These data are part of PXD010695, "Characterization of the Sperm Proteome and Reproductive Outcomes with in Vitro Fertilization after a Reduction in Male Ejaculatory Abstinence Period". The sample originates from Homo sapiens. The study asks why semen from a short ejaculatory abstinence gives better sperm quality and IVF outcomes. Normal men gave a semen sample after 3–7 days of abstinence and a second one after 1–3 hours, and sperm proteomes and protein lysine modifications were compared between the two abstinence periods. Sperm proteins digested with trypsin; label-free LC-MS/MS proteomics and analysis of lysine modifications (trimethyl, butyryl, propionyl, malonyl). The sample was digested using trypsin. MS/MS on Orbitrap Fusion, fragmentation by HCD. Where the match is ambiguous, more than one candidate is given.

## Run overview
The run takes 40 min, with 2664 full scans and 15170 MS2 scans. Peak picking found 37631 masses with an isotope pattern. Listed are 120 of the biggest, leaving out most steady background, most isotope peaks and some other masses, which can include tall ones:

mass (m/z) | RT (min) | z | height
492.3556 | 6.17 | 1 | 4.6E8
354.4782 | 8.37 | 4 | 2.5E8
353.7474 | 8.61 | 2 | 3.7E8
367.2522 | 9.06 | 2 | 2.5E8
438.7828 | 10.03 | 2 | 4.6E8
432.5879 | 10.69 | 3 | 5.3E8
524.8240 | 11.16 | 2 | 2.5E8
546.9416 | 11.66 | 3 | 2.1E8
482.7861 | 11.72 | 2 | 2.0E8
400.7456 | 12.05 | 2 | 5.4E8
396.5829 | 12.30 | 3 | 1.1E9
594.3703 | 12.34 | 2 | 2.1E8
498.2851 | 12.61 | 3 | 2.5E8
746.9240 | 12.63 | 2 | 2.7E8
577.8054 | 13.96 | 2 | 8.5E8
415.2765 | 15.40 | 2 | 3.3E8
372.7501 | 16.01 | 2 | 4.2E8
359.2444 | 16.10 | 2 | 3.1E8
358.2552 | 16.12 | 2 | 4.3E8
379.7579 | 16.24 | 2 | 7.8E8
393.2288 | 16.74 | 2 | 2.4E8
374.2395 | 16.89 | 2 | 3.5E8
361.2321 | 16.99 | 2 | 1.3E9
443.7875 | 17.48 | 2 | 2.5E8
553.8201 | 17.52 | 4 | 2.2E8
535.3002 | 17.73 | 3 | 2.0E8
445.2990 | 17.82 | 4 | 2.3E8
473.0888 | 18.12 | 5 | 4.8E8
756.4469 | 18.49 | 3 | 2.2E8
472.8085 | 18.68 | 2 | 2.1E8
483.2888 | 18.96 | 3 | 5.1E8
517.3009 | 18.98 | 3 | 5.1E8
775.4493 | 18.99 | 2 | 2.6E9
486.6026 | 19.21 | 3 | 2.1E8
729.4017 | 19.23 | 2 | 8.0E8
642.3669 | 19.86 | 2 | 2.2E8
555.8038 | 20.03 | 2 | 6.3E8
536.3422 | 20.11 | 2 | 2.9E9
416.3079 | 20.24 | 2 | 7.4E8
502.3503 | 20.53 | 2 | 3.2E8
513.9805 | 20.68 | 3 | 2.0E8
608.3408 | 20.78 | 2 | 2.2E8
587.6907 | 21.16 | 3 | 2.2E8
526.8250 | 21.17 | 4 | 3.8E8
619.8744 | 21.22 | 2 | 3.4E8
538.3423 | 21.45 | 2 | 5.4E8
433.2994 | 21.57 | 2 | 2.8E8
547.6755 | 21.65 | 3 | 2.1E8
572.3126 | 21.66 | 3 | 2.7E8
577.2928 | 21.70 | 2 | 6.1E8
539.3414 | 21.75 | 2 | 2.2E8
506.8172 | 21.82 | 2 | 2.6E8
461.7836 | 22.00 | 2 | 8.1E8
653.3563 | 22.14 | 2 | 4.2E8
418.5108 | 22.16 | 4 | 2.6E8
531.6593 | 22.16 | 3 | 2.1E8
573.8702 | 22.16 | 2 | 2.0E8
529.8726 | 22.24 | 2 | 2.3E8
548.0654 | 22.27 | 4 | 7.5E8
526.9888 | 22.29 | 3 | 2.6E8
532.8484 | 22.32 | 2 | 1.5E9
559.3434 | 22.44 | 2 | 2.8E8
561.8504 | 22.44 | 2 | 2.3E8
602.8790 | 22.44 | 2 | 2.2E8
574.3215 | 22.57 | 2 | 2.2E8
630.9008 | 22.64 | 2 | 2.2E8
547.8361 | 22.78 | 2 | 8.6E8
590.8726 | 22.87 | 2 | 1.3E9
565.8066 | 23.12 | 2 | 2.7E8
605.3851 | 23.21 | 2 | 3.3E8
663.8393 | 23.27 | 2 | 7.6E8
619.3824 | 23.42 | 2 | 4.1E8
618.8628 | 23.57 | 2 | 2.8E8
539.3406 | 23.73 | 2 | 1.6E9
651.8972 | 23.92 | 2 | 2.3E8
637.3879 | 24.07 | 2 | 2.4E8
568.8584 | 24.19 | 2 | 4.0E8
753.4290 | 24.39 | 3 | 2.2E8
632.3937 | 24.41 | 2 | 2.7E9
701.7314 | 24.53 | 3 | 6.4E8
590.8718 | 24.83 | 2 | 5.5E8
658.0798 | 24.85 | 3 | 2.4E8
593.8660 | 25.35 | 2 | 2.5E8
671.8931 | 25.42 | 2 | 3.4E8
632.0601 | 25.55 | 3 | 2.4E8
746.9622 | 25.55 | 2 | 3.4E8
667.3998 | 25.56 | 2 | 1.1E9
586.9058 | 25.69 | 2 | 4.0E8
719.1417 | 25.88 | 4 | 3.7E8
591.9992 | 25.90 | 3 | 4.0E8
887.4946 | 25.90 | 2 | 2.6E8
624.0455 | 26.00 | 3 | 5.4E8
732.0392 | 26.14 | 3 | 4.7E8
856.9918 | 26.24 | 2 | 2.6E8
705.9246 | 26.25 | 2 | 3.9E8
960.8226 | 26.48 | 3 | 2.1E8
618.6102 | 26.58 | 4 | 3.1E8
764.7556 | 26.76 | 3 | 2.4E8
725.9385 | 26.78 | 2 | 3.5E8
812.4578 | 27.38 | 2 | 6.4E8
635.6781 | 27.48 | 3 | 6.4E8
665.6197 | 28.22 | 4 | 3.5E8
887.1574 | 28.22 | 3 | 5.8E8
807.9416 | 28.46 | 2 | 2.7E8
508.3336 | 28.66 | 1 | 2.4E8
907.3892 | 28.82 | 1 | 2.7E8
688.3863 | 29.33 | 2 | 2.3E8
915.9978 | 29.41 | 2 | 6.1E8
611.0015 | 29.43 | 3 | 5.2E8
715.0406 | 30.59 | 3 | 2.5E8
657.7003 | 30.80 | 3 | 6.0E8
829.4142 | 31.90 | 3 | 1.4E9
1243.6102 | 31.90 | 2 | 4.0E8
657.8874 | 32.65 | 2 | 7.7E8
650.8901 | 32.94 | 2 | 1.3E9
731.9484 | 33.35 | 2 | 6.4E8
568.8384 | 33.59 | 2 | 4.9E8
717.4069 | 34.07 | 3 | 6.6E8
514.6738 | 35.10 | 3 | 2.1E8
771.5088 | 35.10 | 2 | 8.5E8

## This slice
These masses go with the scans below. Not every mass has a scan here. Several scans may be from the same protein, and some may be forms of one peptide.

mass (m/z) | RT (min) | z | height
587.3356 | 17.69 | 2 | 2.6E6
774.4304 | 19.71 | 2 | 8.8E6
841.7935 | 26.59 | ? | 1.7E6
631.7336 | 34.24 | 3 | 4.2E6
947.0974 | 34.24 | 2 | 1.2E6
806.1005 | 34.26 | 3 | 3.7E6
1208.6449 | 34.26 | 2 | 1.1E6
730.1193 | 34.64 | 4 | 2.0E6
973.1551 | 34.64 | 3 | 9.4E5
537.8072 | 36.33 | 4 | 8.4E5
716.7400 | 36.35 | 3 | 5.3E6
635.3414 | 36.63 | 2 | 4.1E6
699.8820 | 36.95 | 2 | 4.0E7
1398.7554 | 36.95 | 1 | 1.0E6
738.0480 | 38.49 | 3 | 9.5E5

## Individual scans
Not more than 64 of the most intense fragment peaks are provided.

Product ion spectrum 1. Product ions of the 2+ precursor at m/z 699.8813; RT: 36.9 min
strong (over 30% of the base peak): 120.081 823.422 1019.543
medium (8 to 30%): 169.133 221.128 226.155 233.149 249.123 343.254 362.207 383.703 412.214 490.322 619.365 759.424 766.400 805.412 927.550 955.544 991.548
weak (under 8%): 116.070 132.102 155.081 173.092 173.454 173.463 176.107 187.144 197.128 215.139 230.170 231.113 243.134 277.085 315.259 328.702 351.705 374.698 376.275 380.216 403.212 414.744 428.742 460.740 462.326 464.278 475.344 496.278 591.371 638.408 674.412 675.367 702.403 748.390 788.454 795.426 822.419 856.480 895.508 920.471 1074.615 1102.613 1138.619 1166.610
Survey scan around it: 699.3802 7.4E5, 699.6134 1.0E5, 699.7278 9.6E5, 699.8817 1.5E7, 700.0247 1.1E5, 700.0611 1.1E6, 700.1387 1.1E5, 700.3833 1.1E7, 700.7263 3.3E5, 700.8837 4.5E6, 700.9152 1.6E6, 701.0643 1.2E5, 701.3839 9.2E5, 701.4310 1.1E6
Peak annotations: 132.102 y1, 233.149 y2, 380.216 y3, 343.254 b1, 490.322 b2, 619.365 b3, 766.400 b4, 823.422 b5, 920.471 b6, 1019.543 b7, 1166.610 b8, 215.139 y2-H2O, 362.207 y3-H2O, 702.403 b4-CH4SO, 748.390 b4-H2O, 759.424 b5-CH4SO, 805.412 b5-H2O, 856.480 b6-CH4SO, 955.544 b7-CH4SO, 1102.613 b8-CH4SO, 315.259 a1, 462.326 a2, 591.371 a3, 795.426 a5, 991.548 a7, 1138.619 a8, 155.081 internal-GP, 169.133 internal-PV-CO, 197.128 internal-PV, 221.128 internal-FT-CO, 231.113 internal-FT-H2O, 249.123 internal-FT, 277.085 internal-EM[+15.9949], 120.081 imm F, 230.170 tag ion
Candidate sequences:
* [+229.1629]-IFEM[+15.9949]GPVFTL [99%]
From: Cytochrome c oxidase subunit 2 (MT-CO2, P00403)

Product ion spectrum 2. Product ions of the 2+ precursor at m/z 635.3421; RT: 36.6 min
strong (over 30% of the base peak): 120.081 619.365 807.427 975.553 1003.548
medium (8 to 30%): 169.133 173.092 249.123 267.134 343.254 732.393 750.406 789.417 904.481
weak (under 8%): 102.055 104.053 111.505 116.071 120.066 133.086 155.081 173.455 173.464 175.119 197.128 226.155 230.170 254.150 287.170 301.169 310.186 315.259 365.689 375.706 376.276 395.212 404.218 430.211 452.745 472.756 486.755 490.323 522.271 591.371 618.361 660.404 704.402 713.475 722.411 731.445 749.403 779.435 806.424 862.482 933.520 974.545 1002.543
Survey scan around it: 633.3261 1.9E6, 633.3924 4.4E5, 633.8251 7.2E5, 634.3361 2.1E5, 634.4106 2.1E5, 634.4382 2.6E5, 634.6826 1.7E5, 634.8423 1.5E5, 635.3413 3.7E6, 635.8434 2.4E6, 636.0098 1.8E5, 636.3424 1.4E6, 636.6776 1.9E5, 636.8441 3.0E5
Compared with scan 1, this peptide measures about 129.08 Da lighter. Shared peaks include that scan's b1, b2 and b3.
Peak annotations: 120.066 y1, 267.134 y2, 343.254 b1, 490.323 b2, 619.365 b3, 750.406 b4, 807.427 b5, 904.481 b6, 1003.548 b7, 102.055 y1-H2O, 249.123 y2-H2O, 732.393 b4-H2O, 789.417 b5-H2O, 315.259 a1, 591.371 a3, 722.411 a4, 779.435 a5, 975.553 a7, 155.081 internal-GP, 169.133 internal-PV-CO, 197.128 internal-PV, 254.150 internal-GPV, 104.053 imm M, 120.081 imm F, 230.170 tag ion
Candidate sequences:
* [+229.1629]-IFEMGPVFT [99%]
From: Cytochrome c oxidase subunit 2 (MT-CO2, P00403)

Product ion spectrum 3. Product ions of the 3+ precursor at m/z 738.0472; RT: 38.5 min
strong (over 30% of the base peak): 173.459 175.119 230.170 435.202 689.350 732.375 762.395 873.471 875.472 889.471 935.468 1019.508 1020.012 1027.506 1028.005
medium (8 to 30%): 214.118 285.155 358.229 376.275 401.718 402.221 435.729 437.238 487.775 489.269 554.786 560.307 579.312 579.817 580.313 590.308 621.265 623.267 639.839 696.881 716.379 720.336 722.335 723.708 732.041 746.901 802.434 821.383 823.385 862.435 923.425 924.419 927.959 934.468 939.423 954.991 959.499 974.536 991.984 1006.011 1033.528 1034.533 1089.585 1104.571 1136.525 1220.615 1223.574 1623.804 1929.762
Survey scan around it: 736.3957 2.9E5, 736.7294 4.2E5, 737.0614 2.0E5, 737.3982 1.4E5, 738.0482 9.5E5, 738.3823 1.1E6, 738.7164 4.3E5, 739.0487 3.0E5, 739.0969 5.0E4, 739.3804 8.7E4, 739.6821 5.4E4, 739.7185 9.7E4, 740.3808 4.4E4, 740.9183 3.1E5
Peak annotations: no assignments
Candidate sequences: unknown

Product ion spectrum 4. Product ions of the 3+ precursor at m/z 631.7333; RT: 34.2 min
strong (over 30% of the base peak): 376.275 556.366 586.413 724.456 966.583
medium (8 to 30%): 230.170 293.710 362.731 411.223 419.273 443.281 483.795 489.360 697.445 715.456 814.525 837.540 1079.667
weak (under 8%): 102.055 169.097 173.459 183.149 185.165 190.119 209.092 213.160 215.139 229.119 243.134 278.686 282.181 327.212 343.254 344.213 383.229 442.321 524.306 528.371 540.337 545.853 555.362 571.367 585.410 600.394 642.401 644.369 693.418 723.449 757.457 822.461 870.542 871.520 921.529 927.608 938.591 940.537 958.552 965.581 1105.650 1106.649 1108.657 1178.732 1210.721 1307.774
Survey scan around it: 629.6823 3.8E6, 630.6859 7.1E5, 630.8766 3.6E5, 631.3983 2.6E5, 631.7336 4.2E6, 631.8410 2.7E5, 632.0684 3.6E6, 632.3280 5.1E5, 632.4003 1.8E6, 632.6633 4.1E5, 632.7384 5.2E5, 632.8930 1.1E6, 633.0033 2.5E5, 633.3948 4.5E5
Peak annotations: 376.275 y1, 489.360 y2, 586.413 y3, 293.710 y3++, 715.456 y4, 814.525 y5, 927.608 y6, 344.213 b1, 443.281 b2, 556.366 b3, 724.456 b5, 837.540 b6, 966.583 b7, 1079.667 b8, 1178.732 b9, 1307.774 b10, 697.445 y4-H2O, 528.371 a3, 938.591 a7, 169.097 internal-PA, 185.165 internal-VI-CO, 213.160 internal-VI, 215.139 internal-LE-CO, 229.119 internal-VE, 243.134 internal-LE, 282.181 internal-IPA, 411.223 internal-PALE, 524.306 internal-PALEL, 102.055 imm E, 230.170 tag ion
Candidate sequences:
* [+229.1629]-NVIPALELVEPIK[+229.1629] [99%]
From: Prosaposin (PSAP, P07602)
Likely co-fragmented peptide: [+229.1629]-LVESVMK[+229.1629], charge 2, m/z 632.39; its peaks: 442.321 b2, 571.367 b3, 693.418 y4, 822.461 y5, 921.529 y6

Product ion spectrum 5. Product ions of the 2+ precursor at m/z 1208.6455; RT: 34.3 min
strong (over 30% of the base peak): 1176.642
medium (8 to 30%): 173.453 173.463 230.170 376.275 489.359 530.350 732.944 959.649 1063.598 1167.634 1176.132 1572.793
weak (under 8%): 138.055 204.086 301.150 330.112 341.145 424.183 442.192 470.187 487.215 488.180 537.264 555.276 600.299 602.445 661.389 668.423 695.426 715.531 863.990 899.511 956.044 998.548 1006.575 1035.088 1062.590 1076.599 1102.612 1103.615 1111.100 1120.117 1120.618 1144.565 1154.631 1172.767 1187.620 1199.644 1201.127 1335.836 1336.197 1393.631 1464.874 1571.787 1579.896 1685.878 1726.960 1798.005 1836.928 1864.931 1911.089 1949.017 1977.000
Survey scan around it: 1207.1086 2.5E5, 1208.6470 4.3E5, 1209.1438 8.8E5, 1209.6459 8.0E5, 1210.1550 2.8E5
Peak annotations: 376.275 y1, 489.359 y2, 602.445 y3, 715.531 y4, 959.649 y6, 1172.767 y8, 1335.836 y9, 668.423 y9++, 1464.874 y10, 732.944 y10++, 1579.896 y11, 1726.960 y12, 863.990 y12++, 1798.005 y13, 899.511 y13++, 1911.089 y14, 956.044 y14++, 1006.575 y15++, 1035.088 y16++, 330.112 b3-H2O, 341.145 b4-CH4SO, 442.192 b5-CH4SO, 488.180 b5-H2O, 555.276 b6-CH4SO, 1393.631 b13-CH4SO, 1977.000 b18-CH4SO, 1176.642 prec-CH4SO++, 1199.644 prec-H2O++, 230.170 tag ion
Candidate sequences:
* [+42.0106]-ASM[+15.9949]GTLAFDEYGRPFLIIK[+229.1629] [99%]
From: T-complex protein 1 subunit epsilon (CCT5, P48643)

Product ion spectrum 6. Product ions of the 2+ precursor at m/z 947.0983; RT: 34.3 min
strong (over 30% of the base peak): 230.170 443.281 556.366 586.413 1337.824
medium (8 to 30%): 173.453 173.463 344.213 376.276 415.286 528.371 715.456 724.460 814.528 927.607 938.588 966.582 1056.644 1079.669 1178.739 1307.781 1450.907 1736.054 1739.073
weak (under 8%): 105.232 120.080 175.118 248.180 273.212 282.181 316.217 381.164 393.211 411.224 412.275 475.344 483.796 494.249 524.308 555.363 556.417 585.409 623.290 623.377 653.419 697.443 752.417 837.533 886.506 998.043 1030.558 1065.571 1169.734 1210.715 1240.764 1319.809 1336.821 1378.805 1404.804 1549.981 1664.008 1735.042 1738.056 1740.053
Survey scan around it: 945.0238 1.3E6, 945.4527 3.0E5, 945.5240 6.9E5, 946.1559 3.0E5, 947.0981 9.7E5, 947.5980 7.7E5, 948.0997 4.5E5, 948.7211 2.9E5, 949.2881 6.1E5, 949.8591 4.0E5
Same neutral mass as scan 4, at another charge and at about the same time. Recurring here: scan 4's b8, b9, b10, y1, y3, y4, y5 and y6.
Peak annotations: 376.276 y1, 586.413 y3, 715.456 y4, 814.528 y5, 927.607 y6, 1056.644 y7, 1169.734 y8, 1240.764 y9, 1337.824 y10, 1450.907 y11, 1549.981 y12, 344.213 b1, 443.281 b2, 556.366 b3, 653.419 b4, 724.460 b5, 837.533 b6, 966.582 b7, 1079.669 b8, 1178.739 b9, 1307.781 b10, 697.443 y4-H2O, 1319.809 y10-H2O, 316.217 a1, 415.286 a2, 528.371 a3, 938.588 prec-NH3++, 282.181 internal-IPA, 411.224 internal-PALE, 524.308 internal-PALEL, 623.377 internal-PALELV, 230.170 tag ion
Candidate sequences:
* [+229.1629]-NVIPALELVEPIK[+229.1629] [99%]
From: Prosaposin (PSAP, P07602)

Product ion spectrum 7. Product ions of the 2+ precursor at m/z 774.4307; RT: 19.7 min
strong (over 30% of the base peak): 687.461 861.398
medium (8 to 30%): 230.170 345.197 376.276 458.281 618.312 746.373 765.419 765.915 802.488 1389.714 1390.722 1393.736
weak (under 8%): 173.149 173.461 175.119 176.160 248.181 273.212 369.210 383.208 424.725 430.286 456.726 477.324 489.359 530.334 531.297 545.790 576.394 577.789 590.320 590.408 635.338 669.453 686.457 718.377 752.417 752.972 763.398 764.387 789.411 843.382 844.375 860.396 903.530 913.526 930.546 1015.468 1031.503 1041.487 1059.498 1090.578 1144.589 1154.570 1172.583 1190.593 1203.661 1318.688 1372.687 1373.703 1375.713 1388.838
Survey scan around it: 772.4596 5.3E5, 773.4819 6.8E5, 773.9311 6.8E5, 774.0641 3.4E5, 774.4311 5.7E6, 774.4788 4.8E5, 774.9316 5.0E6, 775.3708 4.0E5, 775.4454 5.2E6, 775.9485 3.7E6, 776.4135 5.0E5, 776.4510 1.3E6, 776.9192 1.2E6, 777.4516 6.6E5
Peak annotations: 376.276 y1, 489.359 y2, 590.408 y3, 687.461 y4, 802.488 y5, 930.546 y6, 1090.578 y7, 545.790 y7++, 1203.661 y8, 345.197 b1, 458.281 b2, 618.312 b3, 746.373 b4, 861.398 b5, 1059.498 b7, 1172.583 b8, 669.453 y4-H2O, 913.526 y6-NH3, 843.382 b5-H2O, 844.375 b5-NH3, 1041.487 b7-H2O, 1154.570 b8-H2O, 430.286 a2, 590.320 a3, 718.377 a4, 1031.503 a7, 1144.589 a8, 765.419 prec-H2O++, 765.915 prec-NH3++, 230.170 tag ion
Candidate sequences:
* [+229.1629]-DLC[+57.0215]QDPTIK[+229.1629] [99%]
From: ADP-ribosyl cyclase/cyclic ADP-ribose hydrolase 1 (CD38, P28907)

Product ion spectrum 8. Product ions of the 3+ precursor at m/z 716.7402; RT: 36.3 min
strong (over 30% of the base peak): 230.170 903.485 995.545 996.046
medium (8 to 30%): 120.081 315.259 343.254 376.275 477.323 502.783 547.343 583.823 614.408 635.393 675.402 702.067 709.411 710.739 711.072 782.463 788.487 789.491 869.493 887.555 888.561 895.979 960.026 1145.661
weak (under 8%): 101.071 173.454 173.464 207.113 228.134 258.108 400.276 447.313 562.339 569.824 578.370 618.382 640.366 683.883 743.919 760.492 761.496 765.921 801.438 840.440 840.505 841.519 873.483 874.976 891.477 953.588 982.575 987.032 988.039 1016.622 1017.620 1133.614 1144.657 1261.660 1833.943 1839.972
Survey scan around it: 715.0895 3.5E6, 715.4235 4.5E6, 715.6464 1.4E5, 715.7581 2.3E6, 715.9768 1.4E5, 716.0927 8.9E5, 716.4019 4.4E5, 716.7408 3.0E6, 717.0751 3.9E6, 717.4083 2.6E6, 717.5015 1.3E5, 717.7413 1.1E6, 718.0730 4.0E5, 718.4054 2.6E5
Peak annotations: 376.275 y1, 477.323 y2, 578.370 y3, 635.393 y4, 782.463 y5, 869.493 y6, 982.575 y7, 1261.660 y9, 765.921 y12++, 801.438 y13++, 874.976 y14++, 903.485 y15++, 343.254 b1, 400.276 b2, 547.343 b3, 618.382 b4, 675.402 b5, 788.487 b6, 887.555 b7, 315.259 a1, 760.492 a6, 710.739 prec-H2O+++, 711.072 prec-NH3+++, 101.071 imm Q, 120.081 imm F, 230.170 tag ion
Candidate sequences:
* [+229.1629]-LGFAGLVQEISFGTTK[+229.1629] with a sodium ion in place of a proton (+21.982 Da); the site is not settled [90%]
From: T-complex protein 1 subunit epsilon (CCT5, P48643)

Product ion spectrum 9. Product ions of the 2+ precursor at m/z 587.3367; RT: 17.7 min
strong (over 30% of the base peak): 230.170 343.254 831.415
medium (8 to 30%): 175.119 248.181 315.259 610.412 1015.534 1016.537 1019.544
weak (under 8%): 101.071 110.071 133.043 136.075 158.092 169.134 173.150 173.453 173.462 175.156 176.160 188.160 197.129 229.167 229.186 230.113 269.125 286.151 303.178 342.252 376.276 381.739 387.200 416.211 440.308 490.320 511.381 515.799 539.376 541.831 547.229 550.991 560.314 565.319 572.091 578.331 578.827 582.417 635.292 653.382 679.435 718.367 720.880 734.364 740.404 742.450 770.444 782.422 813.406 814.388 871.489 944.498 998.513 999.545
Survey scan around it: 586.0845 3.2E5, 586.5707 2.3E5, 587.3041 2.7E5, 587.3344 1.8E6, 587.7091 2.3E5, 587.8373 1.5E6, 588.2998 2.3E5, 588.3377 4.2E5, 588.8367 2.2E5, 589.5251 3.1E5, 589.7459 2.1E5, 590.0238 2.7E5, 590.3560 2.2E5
Peak annotations: 175.119 y1, 303.178 y2, 635.292 y5, 734.364 y6, 831.415 y7, 416.211 y7++, 343.254 b1, 440.308 b2, 539.376 b3, 610.412 b4, 770.444 b5, 871.489 b6, 999.545 b7, 158.092 y1-NH3, 286.151 y2-NH3, 387.200 y3-NH3, 547.229 y4-NH3, 813.406 y7-H2O, 814.388 y7-NH3, 315.259 a1, 511.381 a3, 582.417 a4, 742.450 a5, 578.331 prec-H2O++, 578.827 prec-NH3++, 169.134 internal-PV-CO, 197.129 internal-PV, 230.113 internal-TQ, 101.071 imm Q, 133.043 imm C(cam), 230.170 tag ion
Candidate sequences:
* [+229.1629]-LPVAC[+57.0215]TQR [99%]
From: Probable phospholipid-transporting ATPase IIA (ATP9A, O75110)

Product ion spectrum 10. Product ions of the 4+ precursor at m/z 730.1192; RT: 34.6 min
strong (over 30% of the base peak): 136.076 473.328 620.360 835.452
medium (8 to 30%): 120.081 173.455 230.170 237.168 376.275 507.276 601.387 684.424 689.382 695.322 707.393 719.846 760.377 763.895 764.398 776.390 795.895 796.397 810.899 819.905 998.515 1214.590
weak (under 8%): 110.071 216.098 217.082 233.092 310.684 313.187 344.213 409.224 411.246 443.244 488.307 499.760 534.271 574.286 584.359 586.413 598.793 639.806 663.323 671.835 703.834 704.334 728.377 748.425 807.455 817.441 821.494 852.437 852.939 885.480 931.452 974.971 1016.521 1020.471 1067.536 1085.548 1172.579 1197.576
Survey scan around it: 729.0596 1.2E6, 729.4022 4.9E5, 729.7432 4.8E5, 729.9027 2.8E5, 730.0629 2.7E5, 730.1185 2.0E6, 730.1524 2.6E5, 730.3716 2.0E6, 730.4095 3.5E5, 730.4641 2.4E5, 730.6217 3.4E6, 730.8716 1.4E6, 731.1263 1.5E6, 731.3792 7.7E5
Peak annotations: 376.275 y1, 473.328 y2, 237.168 y2++, 601.387 y3, 748.425 y4, 885.480 y5, 443.244 y5++, 1016.521 y6, 574.286 y7++, 639.806 y8++, 703.834 y9++, 760.377 y10++, 795.895 y11++, 852.437 y12++, 344.213 b1, 507.276 b2, 620.360 b3, 707.393 b4, 835.452 b5, 998.515 b6, 1085.548 b7, 1214.590 b8, 584.359 y3-NH3, 684.424 y4-CH4SO, 411.246 y5-CH4SO++, 671.835 y9-CH4SO++, 695.322 y9-NH3++, 728.377 y10-CH4SO++, 763.895 y11-CH4SO++, 689.382 b4-H2O, 817.441 b5-H2O, 1067.536 b7-H2O, 807.455 a5, 216.098 internal-SQ, 217.082 internal-SE, 313.187 internal-AIQ, 110.071 imm H, 136.076 imm Y, 230.170 tag ion, 704.334 y9++ iso1, 764.398 y11-CH4SO++ iso1, 796.397 y11++ iso1, 852.939 y12++ iso1
Candidate sequences:
* [+229.1629]-NYISQYSEIAIQMMMHM[+15.9949]QPK[+229.1629] [99%]
From: Prosaposin (PSAP, P07602)

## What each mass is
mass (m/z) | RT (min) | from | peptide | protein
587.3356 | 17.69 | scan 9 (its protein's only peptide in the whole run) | [+229.1629]-LPVAC[+57.0215]TQR | ATP9A (rests on one peptide)
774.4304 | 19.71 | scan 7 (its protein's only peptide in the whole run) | [+229.1629]-DLC[+57.0215]QDPTIK[+229.1629] | CD38 (rests on one peptide)
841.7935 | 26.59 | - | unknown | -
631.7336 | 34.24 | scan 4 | [+229.1629]-NVIPALELVEPIK[+229.1629] | PSAP
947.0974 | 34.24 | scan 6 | [+229.1629]-NVIPALELVEPIK[+229.1629] | PSAP
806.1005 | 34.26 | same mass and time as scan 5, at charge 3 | [+42.0106]-ASM[+15.9949]GTLAFDEYGRPFLIIK[+229.1629] | CCT5
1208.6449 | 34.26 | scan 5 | [+42.0106]-ASM[+15.9949]GTLAFDEYGRPFLIIK[+229.1629] | CCT5
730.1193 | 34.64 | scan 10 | [+229.1629]-NYISQYSEIAIQMMMHM[+15.9949]QPK[+229.1629] | PSAP
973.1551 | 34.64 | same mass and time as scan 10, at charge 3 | [+229.1629]-NYISQYSEIAIQMMMHM[+15.9949]QPK[+229.1629] | PSAP
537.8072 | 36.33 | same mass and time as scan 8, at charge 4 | [+229.1629]-LGFAGLVQEISFGTTK[+229.1629] with a sodium ion in place of a proton (+21.982 Da); the site is not settled | CCT5
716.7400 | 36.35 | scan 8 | [+229.1629]-LGFAGLVQEISFGTTK[+229.1629] + a sodium ion in place of a proton (+21.982 Da) (site open) | CCT5
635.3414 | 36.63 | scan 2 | [+229.1629]-IFEMGPVFT | MT-CO2
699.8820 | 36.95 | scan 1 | [+229.1629]-IFEM[+15.9949]GPVFTL | MT-CO2
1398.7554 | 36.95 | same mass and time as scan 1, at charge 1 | [+229.1629]-IFEM[+15.9949]GPVFTL | MT-CO2
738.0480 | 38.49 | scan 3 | unknown | -

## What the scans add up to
- Scans 1 and 2: 2 peptides of Cytochrome c oxidase subunit 2 (MT-CO2, P00403). These scans cover residues 218-227 of its 227 residues.
- Scans 4, 6 and 10: 2 peptides of Prosaposin (PSAP, P07602). These scans cover residues 243-262 and 291-303 of its 524 residues.
- Scans 5 and 8: 2 peptides of T-complex protein 1 subunit epsilon (CCT5, P48643). These scans cover residues 2-20 and 353-368 of its 541 residues.